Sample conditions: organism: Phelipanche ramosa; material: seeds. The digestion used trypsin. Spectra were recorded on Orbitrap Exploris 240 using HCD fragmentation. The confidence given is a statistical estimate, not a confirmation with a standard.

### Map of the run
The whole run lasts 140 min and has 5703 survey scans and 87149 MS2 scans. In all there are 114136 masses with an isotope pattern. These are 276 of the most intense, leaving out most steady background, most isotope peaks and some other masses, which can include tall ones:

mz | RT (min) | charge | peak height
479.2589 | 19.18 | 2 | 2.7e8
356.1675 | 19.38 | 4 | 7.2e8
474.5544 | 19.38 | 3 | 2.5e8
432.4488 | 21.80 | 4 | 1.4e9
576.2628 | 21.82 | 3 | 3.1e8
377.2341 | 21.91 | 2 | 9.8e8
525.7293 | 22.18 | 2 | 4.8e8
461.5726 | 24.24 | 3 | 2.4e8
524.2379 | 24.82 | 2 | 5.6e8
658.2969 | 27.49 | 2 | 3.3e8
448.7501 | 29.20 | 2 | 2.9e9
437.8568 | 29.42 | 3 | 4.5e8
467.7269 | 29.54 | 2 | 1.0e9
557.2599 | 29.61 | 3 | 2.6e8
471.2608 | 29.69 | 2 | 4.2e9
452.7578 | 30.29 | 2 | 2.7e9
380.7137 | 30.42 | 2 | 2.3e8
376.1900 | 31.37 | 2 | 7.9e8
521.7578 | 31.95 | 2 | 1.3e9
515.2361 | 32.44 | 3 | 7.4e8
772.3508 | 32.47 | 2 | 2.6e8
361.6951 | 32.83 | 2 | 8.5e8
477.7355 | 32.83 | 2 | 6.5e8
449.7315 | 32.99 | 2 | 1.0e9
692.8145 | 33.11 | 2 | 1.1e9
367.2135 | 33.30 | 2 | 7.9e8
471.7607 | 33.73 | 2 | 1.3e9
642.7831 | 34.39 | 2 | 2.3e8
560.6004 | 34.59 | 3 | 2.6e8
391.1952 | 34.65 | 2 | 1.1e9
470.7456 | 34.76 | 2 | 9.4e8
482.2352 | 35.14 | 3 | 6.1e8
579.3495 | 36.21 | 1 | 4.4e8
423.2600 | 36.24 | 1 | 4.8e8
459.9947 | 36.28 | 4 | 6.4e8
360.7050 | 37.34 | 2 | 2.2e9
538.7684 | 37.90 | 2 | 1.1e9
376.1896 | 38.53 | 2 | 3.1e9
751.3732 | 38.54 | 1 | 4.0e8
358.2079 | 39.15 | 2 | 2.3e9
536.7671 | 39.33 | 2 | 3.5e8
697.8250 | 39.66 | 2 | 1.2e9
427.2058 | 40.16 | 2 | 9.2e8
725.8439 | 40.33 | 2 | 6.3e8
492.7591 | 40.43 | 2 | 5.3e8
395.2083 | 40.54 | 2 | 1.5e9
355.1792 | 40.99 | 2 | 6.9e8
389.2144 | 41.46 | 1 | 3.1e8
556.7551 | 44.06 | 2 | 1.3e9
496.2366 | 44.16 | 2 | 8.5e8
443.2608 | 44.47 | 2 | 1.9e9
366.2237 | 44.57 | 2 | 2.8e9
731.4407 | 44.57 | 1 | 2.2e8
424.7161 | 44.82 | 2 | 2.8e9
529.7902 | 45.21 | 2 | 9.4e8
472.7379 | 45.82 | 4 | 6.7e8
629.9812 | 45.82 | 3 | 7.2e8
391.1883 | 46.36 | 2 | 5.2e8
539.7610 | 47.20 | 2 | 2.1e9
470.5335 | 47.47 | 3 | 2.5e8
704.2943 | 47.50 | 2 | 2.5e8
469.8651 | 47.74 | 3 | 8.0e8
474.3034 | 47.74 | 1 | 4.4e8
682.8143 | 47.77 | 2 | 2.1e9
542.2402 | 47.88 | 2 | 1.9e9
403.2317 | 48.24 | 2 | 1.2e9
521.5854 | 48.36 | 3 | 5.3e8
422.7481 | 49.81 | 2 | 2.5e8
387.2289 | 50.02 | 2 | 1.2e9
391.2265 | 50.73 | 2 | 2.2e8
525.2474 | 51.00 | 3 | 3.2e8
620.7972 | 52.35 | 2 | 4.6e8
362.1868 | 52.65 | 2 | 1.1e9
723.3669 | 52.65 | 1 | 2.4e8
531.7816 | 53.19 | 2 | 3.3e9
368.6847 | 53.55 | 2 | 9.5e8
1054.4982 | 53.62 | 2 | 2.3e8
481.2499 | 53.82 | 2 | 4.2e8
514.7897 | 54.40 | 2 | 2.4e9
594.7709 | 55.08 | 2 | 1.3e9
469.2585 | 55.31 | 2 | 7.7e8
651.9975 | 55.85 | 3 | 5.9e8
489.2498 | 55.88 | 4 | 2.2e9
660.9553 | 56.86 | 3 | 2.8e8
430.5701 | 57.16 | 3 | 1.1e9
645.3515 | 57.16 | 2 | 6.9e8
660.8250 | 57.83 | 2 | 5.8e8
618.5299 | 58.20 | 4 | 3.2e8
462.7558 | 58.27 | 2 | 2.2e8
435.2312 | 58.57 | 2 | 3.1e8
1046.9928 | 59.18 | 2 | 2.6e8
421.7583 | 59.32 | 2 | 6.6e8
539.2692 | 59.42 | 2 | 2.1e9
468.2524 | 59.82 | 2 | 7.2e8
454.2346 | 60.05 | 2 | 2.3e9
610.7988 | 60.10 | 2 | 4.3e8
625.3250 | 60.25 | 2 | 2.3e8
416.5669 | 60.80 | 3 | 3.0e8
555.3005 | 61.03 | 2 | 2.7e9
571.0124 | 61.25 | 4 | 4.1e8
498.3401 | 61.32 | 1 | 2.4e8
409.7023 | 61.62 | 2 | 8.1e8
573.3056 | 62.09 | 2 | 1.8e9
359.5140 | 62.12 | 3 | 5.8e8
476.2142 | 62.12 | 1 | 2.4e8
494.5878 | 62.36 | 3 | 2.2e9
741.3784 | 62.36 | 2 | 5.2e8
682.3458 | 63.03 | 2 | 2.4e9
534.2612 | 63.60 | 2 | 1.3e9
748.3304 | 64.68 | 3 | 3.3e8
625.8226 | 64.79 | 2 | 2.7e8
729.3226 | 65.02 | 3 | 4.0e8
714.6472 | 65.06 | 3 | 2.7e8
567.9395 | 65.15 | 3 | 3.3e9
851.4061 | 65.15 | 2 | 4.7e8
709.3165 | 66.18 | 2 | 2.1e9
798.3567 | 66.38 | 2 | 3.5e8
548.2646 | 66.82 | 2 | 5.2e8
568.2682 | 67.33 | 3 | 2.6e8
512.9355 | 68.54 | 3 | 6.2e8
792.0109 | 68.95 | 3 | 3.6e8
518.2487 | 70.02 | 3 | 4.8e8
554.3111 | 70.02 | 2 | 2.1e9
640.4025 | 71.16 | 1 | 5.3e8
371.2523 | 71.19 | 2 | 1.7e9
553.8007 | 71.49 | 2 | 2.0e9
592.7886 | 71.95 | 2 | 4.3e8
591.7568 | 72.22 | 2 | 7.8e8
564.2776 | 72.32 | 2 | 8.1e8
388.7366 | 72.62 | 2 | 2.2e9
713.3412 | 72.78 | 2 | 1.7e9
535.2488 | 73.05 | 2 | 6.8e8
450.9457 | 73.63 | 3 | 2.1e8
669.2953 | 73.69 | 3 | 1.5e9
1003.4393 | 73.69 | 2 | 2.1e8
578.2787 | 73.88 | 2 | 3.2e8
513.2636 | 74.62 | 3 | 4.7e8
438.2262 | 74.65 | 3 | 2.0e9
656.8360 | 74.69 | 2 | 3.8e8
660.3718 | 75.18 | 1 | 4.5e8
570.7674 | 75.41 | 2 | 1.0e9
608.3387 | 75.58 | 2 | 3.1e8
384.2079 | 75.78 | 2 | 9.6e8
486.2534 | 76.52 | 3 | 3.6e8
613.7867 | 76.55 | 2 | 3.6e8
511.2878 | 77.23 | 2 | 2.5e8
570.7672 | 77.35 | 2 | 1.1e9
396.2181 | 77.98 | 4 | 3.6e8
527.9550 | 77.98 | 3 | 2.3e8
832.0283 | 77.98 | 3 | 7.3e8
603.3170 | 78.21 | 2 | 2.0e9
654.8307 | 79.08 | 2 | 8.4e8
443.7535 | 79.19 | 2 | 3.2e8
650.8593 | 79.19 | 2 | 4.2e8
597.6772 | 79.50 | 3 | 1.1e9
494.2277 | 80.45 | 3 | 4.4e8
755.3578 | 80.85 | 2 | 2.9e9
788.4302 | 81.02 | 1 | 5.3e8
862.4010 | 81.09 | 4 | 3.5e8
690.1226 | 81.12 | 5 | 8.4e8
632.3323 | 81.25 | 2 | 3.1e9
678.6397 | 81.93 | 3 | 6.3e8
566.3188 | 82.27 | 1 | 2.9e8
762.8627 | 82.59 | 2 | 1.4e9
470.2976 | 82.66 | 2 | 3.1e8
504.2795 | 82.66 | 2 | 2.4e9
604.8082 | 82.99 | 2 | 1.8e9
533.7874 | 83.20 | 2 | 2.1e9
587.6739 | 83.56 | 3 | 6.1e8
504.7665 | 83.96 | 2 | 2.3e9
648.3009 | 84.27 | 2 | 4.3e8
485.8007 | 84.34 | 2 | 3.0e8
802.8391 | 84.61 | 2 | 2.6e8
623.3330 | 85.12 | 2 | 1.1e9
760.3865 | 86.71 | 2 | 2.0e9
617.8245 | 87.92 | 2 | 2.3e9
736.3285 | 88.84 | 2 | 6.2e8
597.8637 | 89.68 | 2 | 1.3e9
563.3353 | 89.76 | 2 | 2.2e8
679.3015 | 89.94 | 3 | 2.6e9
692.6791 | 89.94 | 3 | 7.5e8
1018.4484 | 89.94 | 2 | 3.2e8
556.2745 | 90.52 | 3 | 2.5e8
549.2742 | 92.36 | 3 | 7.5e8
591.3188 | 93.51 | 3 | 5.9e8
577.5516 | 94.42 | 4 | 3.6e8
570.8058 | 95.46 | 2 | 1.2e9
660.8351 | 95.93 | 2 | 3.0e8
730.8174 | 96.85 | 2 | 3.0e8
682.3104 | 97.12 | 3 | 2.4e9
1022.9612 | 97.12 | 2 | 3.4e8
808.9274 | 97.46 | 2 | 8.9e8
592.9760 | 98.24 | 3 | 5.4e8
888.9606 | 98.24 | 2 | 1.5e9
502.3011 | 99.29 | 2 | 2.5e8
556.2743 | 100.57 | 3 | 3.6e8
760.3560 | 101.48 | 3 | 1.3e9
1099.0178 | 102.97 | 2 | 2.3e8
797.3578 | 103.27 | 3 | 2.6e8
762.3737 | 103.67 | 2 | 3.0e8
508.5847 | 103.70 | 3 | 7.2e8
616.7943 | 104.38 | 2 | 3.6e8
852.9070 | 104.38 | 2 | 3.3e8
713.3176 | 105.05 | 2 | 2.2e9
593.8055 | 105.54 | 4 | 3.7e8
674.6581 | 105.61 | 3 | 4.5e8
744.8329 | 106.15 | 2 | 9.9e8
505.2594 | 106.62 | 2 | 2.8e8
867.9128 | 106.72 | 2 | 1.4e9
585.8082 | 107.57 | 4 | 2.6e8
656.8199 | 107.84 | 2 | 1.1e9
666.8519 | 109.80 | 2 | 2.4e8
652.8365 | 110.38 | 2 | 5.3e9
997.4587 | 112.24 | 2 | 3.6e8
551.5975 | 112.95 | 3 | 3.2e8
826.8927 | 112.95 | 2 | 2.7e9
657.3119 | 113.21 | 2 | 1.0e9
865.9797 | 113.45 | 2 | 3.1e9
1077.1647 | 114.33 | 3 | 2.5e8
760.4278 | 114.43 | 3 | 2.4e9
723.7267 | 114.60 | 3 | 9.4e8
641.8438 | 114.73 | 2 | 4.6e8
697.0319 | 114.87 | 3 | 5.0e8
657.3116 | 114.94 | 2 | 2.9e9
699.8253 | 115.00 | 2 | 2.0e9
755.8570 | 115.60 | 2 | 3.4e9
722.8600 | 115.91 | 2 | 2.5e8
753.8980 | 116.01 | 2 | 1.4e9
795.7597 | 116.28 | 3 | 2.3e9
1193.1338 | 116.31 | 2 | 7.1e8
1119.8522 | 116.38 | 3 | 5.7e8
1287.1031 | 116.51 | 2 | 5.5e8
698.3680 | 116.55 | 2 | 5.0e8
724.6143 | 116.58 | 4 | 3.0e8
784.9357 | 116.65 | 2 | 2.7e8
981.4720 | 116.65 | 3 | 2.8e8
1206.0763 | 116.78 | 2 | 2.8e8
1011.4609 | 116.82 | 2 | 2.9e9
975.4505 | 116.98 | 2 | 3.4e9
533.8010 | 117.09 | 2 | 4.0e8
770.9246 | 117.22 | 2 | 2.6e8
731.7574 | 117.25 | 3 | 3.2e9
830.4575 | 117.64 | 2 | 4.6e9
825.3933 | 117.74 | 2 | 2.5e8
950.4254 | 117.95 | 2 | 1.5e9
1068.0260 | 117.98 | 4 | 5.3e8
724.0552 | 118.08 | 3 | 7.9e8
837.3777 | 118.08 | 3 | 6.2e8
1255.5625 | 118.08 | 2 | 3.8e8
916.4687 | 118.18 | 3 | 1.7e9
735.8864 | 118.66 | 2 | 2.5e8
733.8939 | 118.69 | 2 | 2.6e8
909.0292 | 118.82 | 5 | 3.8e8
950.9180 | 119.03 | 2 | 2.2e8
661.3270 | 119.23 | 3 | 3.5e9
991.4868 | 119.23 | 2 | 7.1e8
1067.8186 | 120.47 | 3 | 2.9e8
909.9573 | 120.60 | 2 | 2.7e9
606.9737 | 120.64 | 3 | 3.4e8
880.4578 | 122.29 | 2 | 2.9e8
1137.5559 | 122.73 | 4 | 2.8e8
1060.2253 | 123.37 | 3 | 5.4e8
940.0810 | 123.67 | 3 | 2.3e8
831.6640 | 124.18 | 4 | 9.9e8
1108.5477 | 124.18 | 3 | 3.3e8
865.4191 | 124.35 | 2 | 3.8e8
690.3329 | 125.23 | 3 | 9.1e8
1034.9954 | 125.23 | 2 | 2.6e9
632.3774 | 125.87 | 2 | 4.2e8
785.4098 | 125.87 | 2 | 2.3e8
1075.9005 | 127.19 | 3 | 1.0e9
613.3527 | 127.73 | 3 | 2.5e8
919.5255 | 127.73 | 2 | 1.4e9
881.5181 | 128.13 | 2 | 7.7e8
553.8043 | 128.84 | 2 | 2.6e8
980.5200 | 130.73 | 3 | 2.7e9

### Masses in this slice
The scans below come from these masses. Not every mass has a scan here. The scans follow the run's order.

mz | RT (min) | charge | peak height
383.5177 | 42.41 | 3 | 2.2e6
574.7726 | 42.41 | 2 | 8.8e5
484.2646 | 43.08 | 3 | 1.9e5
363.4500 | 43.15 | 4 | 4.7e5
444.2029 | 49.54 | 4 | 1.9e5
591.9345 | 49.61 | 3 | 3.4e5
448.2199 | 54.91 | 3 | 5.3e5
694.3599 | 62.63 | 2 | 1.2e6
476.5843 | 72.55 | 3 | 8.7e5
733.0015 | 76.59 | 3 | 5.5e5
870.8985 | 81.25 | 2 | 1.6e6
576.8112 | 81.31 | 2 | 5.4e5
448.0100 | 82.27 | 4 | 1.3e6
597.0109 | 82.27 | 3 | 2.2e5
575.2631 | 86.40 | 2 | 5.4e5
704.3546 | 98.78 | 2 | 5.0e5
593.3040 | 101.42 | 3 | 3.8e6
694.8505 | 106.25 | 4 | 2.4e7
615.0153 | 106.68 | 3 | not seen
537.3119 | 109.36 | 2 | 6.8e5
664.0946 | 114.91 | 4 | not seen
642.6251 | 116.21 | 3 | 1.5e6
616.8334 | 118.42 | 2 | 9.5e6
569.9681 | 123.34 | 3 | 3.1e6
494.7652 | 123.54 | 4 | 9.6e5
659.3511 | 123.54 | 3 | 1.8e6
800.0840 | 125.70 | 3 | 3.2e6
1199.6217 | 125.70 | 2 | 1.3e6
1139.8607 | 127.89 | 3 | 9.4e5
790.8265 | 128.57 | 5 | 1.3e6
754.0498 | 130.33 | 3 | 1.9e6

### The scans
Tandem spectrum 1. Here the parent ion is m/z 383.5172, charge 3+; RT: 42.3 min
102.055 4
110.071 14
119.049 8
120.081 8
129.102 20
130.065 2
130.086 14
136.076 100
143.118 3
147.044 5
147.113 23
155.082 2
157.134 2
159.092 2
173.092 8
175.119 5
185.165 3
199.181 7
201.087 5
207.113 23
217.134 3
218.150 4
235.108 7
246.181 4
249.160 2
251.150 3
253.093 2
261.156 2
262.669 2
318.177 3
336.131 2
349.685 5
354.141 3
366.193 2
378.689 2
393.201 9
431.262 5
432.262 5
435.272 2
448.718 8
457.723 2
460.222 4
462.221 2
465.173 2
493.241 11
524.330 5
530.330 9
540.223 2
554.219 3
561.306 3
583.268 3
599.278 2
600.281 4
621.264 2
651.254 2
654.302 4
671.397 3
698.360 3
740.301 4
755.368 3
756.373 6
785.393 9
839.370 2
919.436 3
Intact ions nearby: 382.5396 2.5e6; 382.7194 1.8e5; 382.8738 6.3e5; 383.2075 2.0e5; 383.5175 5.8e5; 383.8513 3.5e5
Matched peaks:
- 147.11: y1
- 246.18: y2
- 432.26: y3
- 561.31: y4
- 698.36: y5
- 349.69: y5^2
- 457.72: y7^2
- 493.24: y8^2
- 235.11: b2
- 129.10: y1-H2O
- 130.09: y1-NH3
- 448.72: y7-H2O^2
- 207.11: a2
- 336.13: internal DTH-H2O
- 354.14: internal DTH
- 102.06: imm E
- 110.07: imm H
- 136.08: imm Y
- 159.09: imm W
ID: YADTHEWVK (almost certain, 99%)

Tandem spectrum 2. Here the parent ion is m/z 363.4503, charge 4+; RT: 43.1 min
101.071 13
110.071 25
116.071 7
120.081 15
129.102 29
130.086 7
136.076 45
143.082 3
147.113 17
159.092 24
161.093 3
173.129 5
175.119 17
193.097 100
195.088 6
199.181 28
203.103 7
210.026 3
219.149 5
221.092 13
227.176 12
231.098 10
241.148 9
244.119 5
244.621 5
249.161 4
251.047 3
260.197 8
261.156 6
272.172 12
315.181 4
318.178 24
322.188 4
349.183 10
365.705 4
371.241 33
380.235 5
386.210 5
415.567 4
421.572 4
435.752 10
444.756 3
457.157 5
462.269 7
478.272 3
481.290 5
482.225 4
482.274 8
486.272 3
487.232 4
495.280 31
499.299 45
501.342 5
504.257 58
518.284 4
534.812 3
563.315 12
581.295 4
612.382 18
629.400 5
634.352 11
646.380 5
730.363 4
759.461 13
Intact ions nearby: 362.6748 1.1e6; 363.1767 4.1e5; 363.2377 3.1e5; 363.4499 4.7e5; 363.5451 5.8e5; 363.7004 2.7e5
Matched peaks:
- 175.12: y1
- 349.18: y3
- 462.27: y4
- 563.32: y5
- 634.35: y6
- 386.21: y7^2
- 478.27: y9^2
- 534.81: y10^2
- 421.57: y12^3
- 161.09: a2
- 110.07: imm H
ID: STGHIALHATLSSR (highly likely, 90%)

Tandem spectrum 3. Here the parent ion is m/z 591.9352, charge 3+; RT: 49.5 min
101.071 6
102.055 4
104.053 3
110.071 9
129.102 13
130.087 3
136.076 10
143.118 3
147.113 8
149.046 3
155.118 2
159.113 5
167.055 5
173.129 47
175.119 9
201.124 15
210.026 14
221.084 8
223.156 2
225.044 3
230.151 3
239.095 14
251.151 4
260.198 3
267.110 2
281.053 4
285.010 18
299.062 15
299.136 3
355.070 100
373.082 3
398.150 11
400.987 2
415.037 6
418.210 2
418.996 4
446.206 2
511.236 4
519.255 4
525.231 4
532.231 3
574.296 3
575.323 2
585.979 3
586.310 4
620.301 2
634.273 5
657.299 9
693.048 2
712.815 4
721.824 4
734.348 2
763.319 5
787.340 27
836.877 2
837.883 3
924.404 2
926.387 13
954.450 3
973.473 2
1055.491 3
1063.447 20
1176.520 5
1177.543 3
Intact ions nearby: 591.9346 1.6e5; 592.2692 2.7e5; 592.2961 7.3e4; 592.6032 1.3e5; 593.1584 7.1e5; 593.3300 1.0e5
Matched peaks:
- 175.12: y1
- 519.26: y4
- 634.27: y5
- 763.32: y6
- 926.39: y7
- 1063.45: y8
- 532.23: y8^2
- 1176.52: y9
- 657.30: y10^2
- 721.82: y11^2
- 787.34: y12^2
- 525.23: y12^3
- 836.88: y13^2
- 201.12: b2
- 712.82: y11-H2O^2
- 173.13: a2
- 398.15: internal MEH
- 511.24: internal MEHI
- 102.06: imm E
- 104.05: imm M
- 110.07: imm H
- 136.08: imm Y
ID: TVMEHIHYEDENTR (almost certain, 99%)

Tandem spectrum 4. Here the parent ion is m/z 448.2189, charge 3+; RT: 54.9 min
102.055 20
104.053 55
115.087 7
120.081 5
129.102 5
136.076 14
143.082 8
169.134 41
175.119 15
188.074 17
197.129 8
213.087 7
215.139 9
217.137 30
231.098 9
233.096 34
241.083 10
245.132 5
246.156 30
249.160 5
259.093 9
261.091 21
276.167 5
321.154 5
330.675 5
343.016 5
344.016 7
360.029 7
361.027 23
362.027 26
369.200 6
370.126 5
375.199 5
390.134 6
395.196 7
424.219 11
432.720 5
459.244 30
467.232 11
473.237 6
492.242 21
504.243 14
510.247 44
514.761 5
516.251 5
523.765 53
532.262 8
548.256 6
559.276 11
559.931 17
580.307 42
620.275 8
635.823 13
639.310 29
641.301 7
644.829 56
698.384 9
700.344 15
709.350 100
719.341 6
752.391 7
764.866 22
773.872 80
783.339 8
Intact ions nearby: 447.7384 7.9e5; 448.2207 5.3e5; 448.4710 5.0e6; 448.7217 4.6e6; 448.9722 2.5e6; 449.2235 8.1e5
Matched peaks:
- 175.12: y1
- 246.16: y2
- 375.20: y3
- 504.24: y4
- 641.30: y5
- 321.15: y5^2
- 432.72: y7-H2O^2
- 102.06: a1
- 215.14: a2
- 104.05: imm M
ID: ELSMQIHEEAR (highly likely, 90%)

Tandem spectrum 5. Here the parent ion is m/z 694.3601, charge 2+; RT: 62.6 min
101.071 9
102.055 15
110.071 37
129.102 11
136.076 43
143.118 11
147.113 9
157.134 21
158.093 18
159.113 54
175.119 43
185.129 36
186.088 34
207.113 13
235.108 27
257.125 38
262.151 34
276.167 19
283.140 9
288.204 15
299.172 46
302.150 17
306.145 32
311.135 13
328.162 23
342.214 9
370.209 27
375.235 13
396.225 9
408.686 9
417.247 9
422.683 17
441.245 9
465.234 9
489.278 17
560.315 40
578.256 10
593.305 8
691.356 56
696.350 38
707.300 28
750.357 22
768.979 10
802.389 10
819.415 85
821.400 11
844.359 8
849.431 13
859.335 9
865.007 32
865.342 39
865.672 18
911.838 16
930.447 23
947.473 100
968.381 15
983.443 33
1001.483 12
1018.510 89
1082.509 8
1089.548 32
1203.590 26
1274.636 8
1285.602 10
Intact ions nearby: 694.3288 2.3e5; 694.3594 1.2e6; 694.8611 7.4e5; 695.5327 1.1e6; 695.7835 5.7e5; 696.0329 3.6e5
Matched peaks:
- 175.12: y1
- 276.17: y2
- 375.24: y3
- 489.28: y4
- 560.32: y5
- 691.36: y6
- 819.42: y7
- 947.47: y8
- 1018.51: y9
- 1089.55: y10
- 1203.59: y11
- 1274.64: y12
- 185.13: b2
- 299.17: b3
- 370.21: b4
- 441.25: b5
- 158.09: y1-NH3
- 802.39: y7-NH3
- 930.45: y8-NH3
- 465.23: y8-H2O^2
- 1001.48: y9-NH3
- 157.13: a2
- 342.21: a4
- 186.09: internal AN
- 257.13: internal QQ
- 328.16: internal AQQ
- 101.07: imm Q
ID: IANAAQQMANVTR (almost certain, 99%)

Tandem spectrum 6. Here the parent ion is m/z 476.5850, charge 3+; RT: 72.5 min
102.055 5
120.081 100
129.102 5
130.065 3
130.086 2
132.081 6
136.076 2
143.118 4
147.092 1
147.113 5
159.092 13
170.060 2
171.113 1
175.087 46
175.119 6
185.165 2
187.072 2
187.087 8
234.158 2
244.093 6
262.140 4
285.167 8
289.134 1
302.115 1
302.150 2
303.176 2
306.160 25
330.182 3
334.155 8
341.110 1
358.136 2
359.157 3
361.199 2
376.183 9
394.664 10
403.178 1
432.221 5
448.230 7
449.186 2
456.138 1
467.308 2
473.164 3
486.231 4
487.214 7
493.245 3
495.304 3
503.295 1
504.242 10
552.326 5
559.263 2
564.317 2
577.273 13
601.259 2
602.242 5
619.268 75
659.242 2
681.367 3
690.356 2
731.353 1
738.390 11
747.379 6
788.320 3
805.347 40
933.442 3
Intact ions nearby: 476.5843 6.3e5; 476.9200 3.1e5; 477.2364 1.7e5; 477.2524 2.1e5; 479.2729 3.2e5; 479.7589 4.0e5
Matched peaks:
- 175.12: y1
- 361.20: y2
- 448.23: y3
- 577.27: y4
- 690.36: y5
- 747.38: y6
- 933.44: y8
- 285.17: b2
- 495.30: b4
- 552.33: b5
- 681.37: b6
- 738.39: b7
- 559.26: y4-H2O
- 467.31: a4
- 102.06: imm E
- 159.09: imm W
ID: RQPLGEGLESWR (almost certain, 99%)

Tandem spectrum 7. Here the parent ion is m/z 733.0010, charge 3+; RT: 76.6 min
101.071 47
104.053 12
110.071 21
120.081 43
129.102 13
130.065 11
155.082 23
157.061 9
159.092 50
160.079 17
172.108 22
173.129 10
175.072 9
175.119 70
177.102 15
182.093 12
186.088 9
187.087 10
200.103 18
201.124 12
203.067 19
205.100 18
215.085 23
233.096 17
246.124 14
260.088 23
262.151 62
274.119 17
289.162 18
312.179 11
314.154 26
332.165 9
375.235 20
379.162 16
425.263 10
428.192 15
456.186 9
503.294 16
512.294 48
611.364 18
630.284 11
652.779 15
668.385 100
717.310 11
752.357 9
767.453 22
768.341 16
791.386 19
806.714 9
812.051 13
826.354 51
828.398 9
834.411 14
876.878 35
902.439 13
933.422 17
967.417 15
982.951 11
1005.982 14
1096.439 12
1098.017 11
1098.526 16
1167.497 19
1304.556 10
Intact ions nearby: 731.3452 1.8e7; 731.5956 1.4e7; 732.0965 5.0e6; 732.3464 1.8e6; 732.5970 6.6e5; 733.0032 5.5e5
Matched peaks:
- 175.12: y1
- 289.16: y2
- 630.28: y5
- 967.42: y8
- 1167.50: y10
- 1304.56: y11
- 652.78: y11^2
- 826.35: y14^2
- 876.88: y15^2
- 933.42: y16^2
- 982.95: y17^2
- 233.10: b2
- 332.17: b3
- 215.09: b2-H2O
- 314.15: b3-H2O
- 205.10: a2
- 104.05: imm M
- 110.07: imm H
ID: MTVLTPSYHAESYSPEDNR (almost certain, 99%)

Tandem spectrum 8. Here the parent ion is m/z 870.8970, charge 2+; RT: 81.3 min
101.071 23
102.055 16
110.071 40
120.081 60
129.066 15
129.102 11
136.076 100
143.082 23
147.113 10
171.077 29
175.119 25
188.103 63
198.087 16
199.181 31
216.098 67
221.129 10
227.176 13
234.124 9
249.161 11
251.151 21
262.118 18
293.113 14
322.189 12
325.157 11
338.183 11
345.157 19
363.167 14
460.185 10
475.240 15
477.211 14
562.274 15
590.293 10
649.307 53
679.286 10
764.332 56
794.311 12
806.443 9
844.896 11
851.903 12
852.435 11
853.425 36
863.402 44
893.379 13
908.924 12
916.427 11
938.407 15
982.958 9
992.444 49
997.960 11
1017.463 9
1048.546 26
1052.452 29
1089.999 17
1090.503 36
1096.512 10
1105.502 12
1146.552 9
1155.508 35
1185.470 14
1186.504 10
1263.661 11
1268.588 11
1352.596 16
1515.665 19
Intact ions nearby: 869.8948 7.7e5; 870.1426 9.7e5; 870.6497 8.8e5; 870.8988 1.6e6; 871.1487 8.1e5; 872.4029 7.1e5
Matched peaks: -
ID: no peptide assigned

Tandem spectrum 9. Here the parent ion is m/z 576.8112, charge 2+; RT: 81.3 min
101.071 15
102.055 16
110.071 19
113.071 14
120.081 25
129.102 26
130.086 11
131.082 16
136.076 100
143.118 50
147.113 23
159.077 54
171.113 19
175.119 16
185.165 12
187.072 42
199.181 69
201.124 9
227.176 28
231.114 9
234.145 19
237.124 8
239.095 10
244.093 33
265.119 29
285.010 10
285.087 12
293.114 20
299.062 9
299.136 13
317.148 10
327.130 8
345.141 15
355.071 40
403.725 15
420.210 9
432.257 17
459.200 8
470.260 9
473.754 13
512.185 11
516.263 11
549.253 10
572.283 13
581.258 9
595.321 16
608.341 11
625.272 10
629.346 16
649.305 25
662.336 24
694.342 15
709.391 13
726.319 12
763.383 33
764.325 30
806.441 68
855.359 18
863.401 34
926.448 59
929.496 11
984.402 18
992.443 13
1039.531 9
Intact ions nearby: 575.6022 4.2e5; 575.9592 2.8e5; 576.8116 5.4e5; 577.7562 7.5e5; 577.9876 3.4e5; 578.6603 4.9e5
Matched peaks:
- 147.11: y1
- 234.15: y2
- 420.21: y4
- 549.25: y5
- 662.34: y6
- 763.38: y7
- 926.45: y8
- 1039.53: y9
- 227.18: b2
- 129.10: y1-H2O
- 130.09: y1-NH3
- 199.18: a2
- 102.06: imm E
- 136.08: imm Y
ID: LLYTLEDASK (almost certain, 99%)

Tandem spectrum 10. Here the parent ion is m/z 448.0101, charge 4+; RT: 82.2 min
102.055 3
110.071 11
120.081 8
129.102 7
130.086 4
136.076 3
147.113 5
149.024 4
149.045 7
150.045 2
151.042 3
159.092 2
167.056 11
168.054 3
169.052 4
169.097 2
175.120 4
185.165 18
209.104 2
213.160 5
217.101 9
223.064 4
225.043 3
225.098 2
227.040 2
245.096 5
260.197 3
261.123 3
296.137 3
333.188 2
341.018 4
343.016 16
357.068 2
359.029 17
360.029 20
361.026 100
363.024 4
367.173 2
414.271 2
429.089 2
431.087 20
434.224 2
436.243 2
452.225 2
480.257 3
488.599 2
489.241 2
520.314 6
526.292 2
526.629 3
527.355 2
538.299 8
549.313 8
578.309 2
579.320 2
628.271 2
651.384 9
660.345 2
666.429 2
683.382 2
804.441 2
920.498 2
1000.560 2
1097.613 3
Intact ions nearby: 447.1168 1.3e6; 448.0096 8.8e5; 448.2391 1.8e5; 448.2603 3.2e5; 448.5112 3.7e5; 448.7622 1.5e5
Matched peaks:
- 147.11: y1
- 260.20: y2
- 520.31: y4
- 804.44: y6
- 1000.56: y8
- 1097.61: y9
- 549.31: y9^2
- 488.60: y13^3
- 526.29: y14^3
- 213.16: b2
- 129.10: y1-H2O
- 130.09: y1-NH3
- 185.17: a2
- 296.14: internal ASH
- 367.17: internal ASHA
- 578.31: internal PPVFH
- 110.07: imm H
- 120.08: imm F
- 136.08: imm Y
- 526.63: y14^3 isotope
ID: LVLASHAPPVFHPYIK (almost certain, 99%)

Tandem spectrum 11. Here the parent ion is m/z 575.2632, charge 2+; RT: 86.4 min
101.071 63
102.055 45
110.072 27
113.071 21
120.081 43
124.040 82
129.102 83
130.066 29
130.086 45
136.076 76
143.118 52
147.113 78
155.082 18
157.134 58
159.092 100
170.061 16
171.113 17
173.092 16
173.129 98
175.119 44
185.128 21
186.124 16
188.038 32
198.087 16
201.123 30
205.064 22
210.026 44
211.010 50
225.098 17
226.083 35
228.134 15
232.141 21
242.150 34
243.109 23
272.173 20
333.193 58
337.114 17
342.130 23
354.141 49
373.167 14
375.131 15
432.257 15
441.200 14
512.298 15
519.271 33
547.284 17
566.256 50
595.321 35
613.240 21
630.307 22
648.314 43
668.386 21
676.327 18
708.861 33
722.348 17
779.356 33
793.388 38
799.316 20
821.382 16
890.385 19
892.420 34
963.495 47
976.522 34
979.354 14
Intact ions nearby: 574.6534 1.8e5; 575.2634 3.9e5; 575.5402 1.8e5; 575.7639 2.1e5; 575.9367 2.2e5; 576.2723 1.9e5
Matched peaks:
- 147.11: y1
- 333.19: y2
- 519.27: y3
- 648.31: y4
- 779.36: y5
- 243.11: b2
- 129.10: y1-H2O
- 130.09: y1-NH3
- 630.31: y4-H2O
- 890.39: y6-NH3
- 225.10: b2-H2O
- 226.08: b2-NH3
- 354.14: b3-NH3
- 613.24: b5-H2O
- 799.32: b6-H2O
- 101.07: a1
- 566.26: precursor-H2O^2
- 102.06: imm E
- 159.09: imm W
ID: QNQMEWWK (almost certain, 99%)

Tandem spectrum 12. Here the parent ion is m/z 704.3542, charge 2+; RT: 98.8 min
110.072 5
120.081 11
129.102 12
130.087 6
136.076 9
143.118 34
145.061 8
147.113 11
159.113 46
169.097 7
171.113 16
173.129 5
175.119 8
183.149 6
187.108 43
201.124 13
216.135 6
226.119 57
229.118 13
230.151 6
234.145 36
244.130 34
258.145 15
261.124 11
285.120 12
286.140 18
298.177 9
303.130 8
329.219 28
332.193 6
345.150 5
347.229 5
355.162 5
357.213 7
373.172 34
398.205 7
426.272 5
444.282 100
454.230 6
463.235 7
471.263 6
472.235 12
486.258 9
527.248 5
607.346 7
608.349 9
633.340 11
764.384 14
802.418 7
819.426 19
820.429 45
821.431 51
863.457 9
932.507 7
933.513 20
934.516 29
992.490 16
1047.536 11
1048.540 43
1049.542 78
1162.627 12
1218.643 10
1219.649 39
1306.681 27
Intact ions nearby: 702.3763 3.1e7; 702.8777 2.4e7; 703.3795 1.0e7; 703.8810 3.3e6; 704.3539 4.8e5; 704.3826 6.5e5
Matched peaks:
- 147.11: y1
- 332.19: y3
- 463.24: y4
- 633.34: y6
- 764.38: y7
- 863.46: y8
- 992.49: y9
- 145.06: b2
- 303.13: b4
- 129.10: y1-H2O
- 130.09: y1-NH3
- 187.11: y2-NH3
- 285.12: b4-H2O
- 398.21: b5-H2O
- 527.25: b6-H2O
ID: SGGTIEVMGLMQGK (highly likely, 90%)

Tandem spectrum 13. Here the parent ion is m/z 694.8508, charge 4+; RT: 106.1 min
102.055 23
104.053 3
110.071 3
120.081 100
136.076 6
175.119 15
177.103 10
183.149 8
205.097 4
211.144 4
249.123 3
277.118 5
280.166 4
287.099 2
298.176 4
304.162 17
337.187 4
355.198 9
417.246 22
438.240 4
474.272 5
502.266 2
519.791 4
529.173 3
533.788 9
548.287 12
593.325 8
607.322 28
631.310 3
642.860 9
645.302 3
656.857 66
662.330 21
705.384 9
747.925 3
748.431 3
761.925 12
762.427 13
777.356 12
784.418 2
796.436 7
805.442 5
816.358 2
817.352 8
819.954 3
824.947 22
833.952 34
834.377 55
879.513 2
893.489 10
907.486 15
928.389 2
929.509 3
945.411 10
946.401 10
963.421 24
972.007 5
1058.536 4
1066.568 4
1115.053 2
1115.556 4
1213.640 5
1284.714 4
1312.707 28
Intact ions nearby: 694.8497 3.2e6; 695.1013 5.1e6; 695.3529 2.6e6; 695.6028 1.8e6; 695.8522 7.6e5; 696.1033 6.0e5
Matched peaks:
- 175.12: y1
- 796.44: y7
- 1058.54: y9
- 1284.71: y11
- 642.86: y11^2
- 972.01: y16^2
- 1115.56: y19^2
- 946.40: b9
- 928.39: b9-H2O
- 102.06: imm E
- 104.05: imm M
- 120.08: imm F
- 136.08: imm Y
ID: ISDTEDDGIM[Oxidation]RELLLDFYVSSGKR selected as M+1 (less likely, 35%); or other (more likely than not, 65%)

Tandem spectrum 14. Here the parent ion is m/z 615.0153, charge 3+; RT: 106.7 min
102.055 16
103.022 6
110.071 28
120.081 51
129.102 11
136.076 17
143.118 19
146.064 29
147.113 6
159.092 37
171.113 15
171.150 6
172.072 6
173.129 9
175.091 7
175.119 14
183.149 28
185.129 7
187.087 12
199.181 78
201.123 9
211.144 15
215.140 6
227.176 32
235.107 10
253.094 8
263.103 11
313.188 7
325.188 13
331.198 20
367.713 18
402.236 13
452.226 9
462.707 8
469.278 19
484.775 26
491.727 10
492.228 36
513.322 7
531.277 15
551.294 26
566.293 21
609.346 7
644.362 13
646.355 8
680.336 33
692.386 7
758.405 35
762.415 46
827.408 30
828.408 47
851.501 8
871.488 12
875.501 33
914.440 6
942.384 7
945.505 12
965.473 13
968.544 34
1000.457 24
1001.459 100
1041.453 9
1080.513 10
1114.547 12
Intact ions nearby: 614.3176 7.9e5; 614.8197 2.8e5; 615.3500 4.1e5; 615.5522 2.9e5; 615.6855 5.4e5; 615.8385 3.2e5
Matched peaks:
- 147.11: y1
- 331.20: y3
- 402.24: y4
- 531.28: y5
- 644.36: y6
- 758.41: y7
- 871.49: y8
- 968.54: y9
- 484.78: y9^2
- 201.12: b2
- 566.29: b5
- 762.42: b7
- 875.50: b8
- 129.10: y1-H2O
- 313.19: y3-H2O
- 173.13: a2
- 609.35: precursor-NH3^3
- 325.19: internal PLN
- 102.06: imm E
- 110.07: imm H
ID: LSLHDPVLPLNIEAPSK (almost certain, 99%)

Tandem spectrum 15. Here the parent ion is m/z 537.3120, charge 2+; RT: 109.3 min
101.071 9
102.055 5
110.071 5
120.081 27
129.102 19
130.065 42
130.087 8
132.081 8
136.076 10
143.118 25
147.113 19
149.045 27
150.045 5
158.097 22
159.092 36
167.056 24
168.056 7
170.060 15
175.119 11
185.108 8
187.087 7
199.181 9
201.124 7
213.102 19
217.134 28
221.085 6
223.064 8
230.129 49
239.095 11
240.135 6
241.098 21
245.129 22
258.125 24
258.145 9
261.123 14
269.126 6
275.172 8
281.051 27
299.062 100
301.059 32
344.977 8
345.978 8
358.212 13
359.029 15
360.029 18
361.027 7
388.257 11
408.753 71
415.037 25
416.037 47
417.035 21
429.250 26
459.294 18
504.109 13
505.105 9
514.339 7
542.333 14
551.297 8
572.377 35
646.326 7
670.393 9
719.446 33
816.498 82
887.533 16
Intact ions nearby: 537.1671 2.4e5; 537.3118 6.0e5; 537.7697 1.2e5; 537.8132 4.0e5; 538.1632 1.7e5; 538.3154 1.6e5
Matched peaks:
- 147.11: y1
- 275.17: y2
- 388.26: y3
- 459.29: y4
- 572.38: y5
- 719.45: y6
- 816.50: y7
- 408.75: y7^2
- 887.53: y8
- 258.13: b2
- 129.10: y1-H2O
- 130.09: y1-NH3
- 258.15: y2-NH3
- 230.13: a2
- 358.21: internal PFL
- 429.25: internal APFL
- 542.33: internal PFLAL
- 670.39: internal PFLALQ
- 101.07: imm Q
- 120.08: imm F
- 159.09: imm W
ID: WAPFLALQK (almost certain, 99%)

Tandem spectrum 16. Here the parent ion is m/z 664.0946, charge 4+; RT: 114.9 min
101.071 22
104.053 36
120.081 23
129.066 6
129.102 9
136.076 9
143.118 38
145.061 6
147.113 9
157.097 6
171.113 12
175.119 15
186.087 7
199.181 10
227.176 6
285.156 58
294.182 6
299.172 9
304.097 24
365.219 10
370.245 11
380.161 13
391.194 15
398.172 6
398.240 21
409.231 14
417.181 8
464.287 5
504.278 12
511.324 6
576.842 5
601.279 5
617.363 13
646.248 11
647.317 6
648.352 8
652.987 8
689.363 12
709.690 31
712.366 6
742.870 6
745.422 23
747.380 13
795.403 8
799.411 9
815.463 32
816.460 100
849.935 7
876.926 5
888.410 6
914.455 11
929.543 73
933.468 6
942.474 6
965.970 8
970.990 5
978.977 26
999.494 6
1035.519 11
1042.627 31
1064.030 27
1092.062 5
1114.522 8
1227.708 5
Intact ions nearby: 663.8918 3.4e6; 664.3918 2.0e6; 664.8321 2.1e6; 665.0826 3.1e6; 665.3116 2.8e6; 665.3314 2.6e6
Matched peaks:
- 147.11: y1
- 888.41: y8
- 712.37: y13^2
- 876.93: y16^2
- 933.47: y17^2
- 689.36: b6
- 129.10: y1-H2O
- 120.08: imm F
- 136.08: imm Y
ID: AKDFNIVLDDVAITHLSYGAEFSK (highly likely, 90%)

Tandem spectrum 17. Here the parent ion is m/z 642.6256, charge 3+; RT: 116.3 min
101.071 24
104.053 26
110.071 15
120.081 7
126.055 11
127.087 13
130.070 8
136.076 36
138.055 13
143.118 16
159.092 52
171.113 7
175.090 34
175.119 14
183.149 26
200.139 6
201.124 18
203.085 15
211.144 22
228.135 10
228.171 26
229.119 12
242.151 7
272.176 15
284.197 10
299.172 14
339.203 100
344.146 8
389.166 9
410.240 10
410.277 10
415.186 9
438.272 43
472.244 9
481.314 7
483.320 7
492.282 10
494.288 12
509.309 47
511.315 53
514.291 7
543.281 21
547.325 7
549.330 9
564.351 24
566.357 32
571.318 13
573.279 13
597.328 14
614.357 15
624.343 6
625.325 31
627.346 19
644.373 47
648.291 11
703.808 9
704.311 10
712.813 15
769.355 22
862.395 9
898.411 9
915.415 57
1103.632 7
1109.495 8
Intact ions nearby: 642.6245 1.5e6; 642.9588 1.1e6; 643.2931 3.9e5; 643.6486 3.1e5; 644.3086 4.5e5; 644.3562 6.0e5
Matched peaks:
- 175.12: y1
- 573.28: y4
- 915.42: y7
- 1109.50: y9
- 648.29: y10^2
- 712.81: y11^2
- 769.36: y12^2
- 862.40: y13^2
- 203.09: b2
- 389.17: b3
- 703.81: y11-H2O^2
- 175.09: a2
- 104.05: imm M
- 110.07: imm H
- 159.09: imm W
- 704.31: y11-H2O^2 isotope
ID: MAWIEWGHPNMPWDR (almost certain, 99%)

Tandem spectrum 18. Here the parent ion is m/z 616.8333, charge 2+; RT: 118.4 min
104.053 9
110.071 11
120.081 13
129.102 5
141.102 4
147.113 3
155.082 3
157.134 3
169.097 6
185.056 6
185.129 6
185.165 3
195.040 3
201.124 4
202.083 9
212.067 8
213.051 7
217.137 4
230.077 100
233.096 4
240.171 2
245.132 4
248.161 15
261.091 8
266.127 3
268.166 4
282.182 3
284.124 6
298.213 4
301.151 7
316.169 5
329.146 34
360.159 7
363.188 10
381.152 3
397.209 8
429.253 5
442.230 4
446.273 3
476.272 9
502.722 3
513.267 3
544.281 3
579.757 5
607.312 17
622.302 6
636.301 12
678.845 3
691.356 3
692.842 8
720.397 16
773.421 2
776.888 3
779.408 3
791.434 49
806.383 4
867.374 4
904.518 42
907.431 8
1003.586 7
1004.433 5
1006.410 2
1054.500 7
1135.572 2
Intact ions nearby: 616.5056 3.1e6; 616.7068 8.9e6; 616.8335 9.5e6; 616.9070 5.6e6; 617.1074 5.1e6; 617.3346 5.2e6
Matched peaks:
- 147.11: y1
- 248.16: y2
- 363.19: y3
- 476.27: y4
- 607.31: y5
- 720.40: y6
- 791.43: y7
- 904.52: y8
- 1003.59: y9
- 230.08: b2
- 329.15: b3
- 442.23: b4
- 513.27: b5
- 129.10: y1-H2O
- 773.42: y7-H2O
- 212.07: b2-H2O
- 213.05: b2-NH3
- 202.08: a2
- 301.15: a3
- 157.13: internal IA-CO
- 185.13: internal IA
- 217.14: internal IM-CO
- 245.13: internal IM
- 298.21: internal IAI
- 316.17: internal AIM
- 360.16: internal MLD
- 429.25: internal IAIM
- 104.05: imm M
ID: DNVIAIMLDTK (almost certain, 99%)

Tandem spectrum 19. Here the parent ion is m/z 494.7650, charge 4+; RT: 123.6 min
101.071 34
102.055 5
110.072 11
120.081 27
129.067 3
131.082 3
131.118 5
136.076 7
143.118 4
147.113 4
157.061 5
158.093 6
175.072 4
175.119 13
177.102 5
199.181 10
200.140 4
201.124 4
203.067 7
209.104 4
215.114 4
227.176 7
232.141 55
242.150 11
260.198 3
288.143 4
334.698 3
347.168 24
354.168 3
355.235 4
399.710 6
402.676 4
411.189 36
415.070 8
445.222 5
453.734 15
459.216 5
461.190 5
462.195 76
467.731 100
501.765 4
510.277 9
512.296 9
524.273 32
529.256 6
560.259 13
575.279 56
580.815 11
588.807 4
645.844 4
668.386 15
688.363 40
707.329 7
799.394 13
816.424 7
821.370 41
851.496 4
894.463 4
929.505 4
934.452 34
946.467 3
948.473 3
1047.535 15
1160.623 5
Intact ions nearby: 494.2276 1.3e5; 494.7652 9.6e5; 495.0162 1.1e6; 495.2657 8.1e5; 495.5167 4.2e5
Matched peaks:
- 175.12: y1
- 232.14: y2
- 347.17: y3
- 462.20: y4
- 575.28: y5
- 288.14: y5^2
- 688.36: y6
- 816.42: y7
- 929.51: y8
- 209.10: b2
- 461.19: b4
- 560.26: b5
- 707.33: b6
- 354.17: b6^2
- 821.37: b7
- 411.19: b7^2
- 934.45: b8
- 467.73: b8^2
- 1047.54: b9
- 524.27: b9^2
- 1160.62: b10
- 580.82: b10^2
- 158.09: y1-NH3
- 215.11: y2-NH3
- 799.39: y7-NH3
- 399.71: y7-H2O^2
- 402.68: b7-NH3^2
- 459.22: b8-NH3^2
- 199.18: internal IL-CO
- 227.18: internal IL
- 242.15: internal LQ
- 355.24: internal LLQ
- 101.07: imm Q
- 110.07: imm H
- 120.08: imm F
ID: AHHDVFNILLQLLDDGR (almost certain, 99%)

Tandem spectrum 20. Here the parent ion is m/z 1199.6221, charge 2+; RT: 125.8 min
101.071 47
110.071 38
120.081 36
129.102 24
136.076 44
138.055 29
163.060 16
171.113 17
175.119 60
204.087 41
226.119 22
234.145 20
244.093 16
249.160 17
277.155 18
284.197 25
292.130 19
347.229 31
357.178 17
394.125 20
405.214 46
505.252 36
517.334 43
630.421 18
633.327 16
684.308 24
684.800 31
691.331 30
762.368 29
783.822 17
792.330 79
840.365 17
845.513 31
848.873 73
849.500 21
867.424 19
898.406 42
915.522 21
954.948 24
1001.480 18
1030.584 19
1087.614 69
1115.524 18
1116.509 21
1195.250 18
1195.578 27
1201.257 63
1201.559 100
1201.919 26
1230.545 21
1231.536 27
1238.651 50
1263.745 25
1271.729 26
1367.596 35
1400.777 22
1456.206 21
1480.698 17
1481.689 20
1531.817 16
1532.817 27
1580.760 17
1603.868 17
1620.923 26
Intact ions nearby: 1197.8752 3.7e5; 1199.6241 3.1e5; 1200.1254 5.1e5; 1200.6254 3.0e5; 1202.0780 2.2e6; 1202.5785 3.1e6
Matched peaks:
- 234.15: y2
- 347.23: y3
- 517.33: y5
- 630.42: y6
- 845.51: y9
- 1030.58: y11
- 1087.61: y12
- 1271.73: y14
- 1400.78: y15
- 1531.82: y16
- 277.16: b2
- 405.21: b3
- 633.33: b5
- 867.42: b7
- 129.10: y1-H2O
- 249.16: a2
- 284.20: internal IGI
- 357.18: internal QVE
- 101.07: imm Q
- 136.08: imm Y
- 1532.82: y16 isotope
ID: LYQVEYAMEAIGNAGSAIGILSK (almost certain, 99%)

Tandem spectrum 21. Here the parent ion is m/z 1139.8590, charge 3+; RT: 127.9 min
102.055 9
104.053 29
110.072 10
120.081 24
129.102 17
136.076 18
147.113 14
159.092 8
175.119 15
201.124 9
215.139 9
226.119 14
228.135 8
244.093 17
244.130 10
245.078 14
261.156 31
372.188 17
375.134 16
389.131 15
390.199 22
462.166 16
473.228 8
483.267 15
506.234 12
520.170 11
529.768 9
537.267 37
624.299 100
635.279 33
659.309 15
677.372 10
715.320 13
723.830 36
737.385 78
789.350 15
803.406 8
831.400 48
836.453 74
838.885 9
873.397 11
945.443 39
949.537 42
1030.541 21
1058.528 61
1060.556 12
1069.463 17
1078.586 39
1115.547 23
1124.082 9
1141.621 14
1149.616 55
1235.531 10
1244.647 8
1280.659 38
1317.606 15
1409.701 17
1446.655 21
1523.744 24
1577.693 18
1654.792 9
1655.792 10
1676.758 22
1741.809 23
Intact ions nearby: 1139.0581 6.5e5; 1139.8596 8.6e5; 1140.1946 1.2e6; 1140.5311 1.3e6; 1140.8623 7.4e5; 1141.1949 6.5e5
Matched peaks:
- 147.11: y1
- 261.16: y2
- 390.20: y3
- 537.27: y4
- 624.30: y5
- 737.39: y6
- 836.45: y7
- 949.54: y8
- 1078.59: y9
- 1149.62: y10
- 1280.66: y11
- 1409.70: y12
- 1523.74: y13
- 1654.79: y14
- 1741.81: y15
- 506.23: b4
- 635.28: b5
- 831.40: b7
- 945.44: b8
- 473.23: b8^2
- 1058.53: b9
- 529.77: b9^2
- 1115.55: b10
- 1317.61: b12
- 659.31: b12^2
- 1446.66: b13
- 723.83: b13^2
- 1577.69: b14
- 789.35: b14^2
- 1676.76: b15
- 838.89: b15^2
- 1069.46: b19^2
- 129.10: y1-H2O
- 244.13: y2-NH3
- 372.19: y3-H2O
- 715.32: b13-NH3^2
- 873.40: b16-H2O^2
- 803.41: a7
- 201.12: internal LS
- 228.14: internal NI
- 244.09: internal NE
- 245.08: internal DE
- 375.13: internal MNE
- 389.13: internal GSDE
- 462.17: internal SMNE
- 102.06: imm E
- 104.05: imm M
- 120.08: imm F
- 1655.79: y14 isotope
ID: SDFREPVNIGSDEMVSMNEMAEIVLSFENK (almost certain, 99%)

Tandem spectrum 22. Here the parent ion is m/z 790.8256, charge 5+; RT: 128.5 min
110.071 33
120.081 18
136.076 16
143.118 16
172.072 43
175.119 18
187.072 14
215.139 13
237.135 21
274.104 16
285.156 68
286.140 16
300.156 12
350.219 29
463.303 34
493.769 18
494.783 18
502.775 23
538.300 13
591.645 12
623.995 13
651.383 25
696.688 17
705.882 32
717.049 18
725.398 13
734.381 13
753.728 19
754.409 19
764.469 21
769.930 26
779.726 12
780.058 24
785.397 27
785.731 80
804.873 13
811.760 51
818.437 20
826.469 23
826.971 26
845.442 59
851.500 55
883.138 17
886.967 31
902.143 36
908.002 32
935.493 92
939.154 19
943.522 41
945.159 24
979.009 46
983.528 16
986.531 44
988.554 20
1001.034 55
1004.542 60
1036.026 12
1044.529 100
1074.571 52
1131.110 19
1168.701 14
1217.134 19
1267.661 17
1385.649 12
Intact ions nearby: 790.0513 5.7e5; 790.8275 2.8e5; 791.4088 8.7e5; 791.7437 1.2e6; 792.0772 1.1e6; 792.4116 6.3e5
Matched peaks:
- 175.12: y1
- 237.14: b2
- 350.22: b3
- 463.30: b4
- 1004.54: b9
- 502.78: b9^2
- 845.44: b16^2
- 986.53: b9-H2O
- 493.77: b9-H2O^2
- 274.10: internal TGD
- 286.14: internal GDL
- 300.16: internal IEG
- 110.07: imm H
- 120.08: imm F
- 136.08: imm Y
ID: VHILPIDDTIEGLTGDLFDAFLKPYFLEAYRPLR selected as M+2 (about even, 60%); or other (about even, 40%)

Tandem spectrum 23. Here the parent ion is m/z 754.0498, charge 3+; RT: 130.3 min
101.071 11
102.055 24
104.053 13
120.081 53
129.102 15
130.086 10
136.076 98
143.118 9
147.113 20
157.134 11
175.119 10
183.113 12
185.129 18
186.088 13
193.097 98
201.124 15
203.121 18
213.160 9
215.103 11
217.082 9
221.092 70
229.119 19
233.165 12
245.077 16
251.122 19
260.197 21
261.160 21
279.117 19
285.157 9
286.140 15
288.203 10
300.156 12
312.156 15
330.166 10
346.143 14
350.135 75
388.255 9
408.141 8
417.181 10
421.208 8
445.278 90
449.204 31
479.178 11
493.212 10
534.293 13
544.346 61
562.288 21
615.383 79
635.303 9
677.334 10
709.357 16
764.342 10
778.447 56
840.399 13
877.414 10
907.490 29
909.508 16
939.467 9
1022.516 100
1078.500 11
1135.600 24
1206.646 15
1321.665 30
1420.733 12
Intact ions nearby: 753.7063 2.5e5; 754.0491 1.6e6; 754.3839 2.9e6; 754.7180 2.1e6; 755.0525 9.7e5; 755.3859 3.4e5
Matched peaks:
- 147.11: y1
- 260.20: y2
- 388.26: y3
- 445.28: y4
- 544.35: y5
- 615.38: y6
- 778.45: y7
- 907.49: y8
- 1022.52: y9
- 1135.60: y10
- 1206.65: y11
- 1321.67: y12
- 1420.73: y13
- 221.09: b2
- 350.14: b3
- 449.20: b4
- 562.29: b5
- 709.36: b6
- 840.40: b7
- 939.47: b8
- 129.10: y1-H2O
- 130.09: y1-NH3
- 193.10: a2
- 421.21: a4
- 534.29: a5
- 157.13: internal AI-CO
- 185.13: internal AI
- 186.09: internal GQ
- 201.12: internal EV-CO
- 213.16: internal VL
- 215.10: internal VD
- 217.08: internal DE-CO
- 229.12: internal EV
- 233.17: internal LF-CO
- 245.08: internal DE
- 251.12: internal FM-CO
- 261.16: internal LF
- 279.12: internal FM
- 285.16: internal VGQ
- 286.14: internal VDA
- 300.16: internal DAI
- 346.14: internal MVD
- 408.14: internal DEY
- 417.18: internal MVDA
- 479.18: internal DEYA
- 493.21: internal FMVD
- 101.07: imm Q
- 102.06: imm E
- 104.05: imm M
- 120.08: imm F
- 136.08: imm Y
ID: GYEVLFMVDAIDEYAVGQLK (almost certain, 99%)

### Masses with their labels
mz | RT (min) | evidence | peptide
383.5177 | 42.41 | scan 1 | YADTHEWVK
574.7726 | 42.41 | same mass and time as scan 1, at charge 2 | YADTHEWVK
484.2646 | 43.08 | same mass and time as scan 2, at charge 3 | STGHIALHATLSSR
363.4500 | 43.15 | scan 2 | STGHIALHATLSSR
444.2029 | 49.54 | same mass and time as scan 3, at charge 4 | TVMEHIHYEDENTR
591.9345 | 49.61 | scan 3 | TVMEHIHYEDENTR
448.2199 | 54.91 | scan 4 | ELSMQIHEEAR
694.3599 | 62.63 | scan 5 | IANAAQQMANVTR
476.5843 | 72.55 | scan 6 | RQPLGEGLESWR
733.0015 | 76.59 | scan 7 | MTVLTPSYHAESYSPEDNR
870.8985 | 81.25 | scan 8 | unlabelled
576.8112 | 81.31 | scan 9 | LLYTLEDASK
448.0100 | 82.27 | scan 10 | LVLASHAPPVFHPYIK
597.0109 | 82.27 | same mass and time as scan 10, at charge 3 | LVLASHAPPVFHPYIK
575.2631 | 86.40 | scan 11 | QNQMEWWK
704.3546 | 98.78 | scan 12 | SGGTIEVMGLMQGK
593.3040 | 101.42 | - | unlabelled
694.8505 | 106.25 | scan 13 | ISDTEDDGIM[Oxidation]RELLLDFYVSSGKR selected as M+1 (only a guess)
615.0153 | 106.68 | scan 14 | LSLHDPVLPLNIEAPSK
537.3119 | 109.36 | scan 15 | WAPFLALQK
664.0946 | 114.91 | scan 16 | AKDFNIVLDDVAITHLSYGAEFSK
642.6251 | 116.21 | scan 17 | MAWIEWGHPNMPWDR
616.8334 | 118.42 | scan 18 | DNVIAIMLDTK
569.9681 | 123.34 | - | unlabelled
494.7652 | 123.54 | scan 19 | AHHDVFNILLQLLDDGR
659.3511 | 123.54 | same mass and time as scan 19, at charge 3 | AHHDVFNILLQLLDDGR
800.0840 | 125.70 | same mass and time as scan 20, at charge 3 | LYQVEYAMEAIGNAGSAIGILSK
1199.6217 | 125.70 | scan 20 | LYQVEYAMEAIGNAGSAIGILSK
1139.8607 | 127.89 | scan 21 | SDFREPVNIGSDEMVSMNEMAEIVLSFENK
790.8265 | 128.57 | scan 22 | VHILPIDDTIEGLTGDLFDAFLKPYFLEAYRPLR selected as M+2 (uncertain)
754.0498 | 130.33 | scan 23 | GYEVLFMVDAIDEYAVGQLK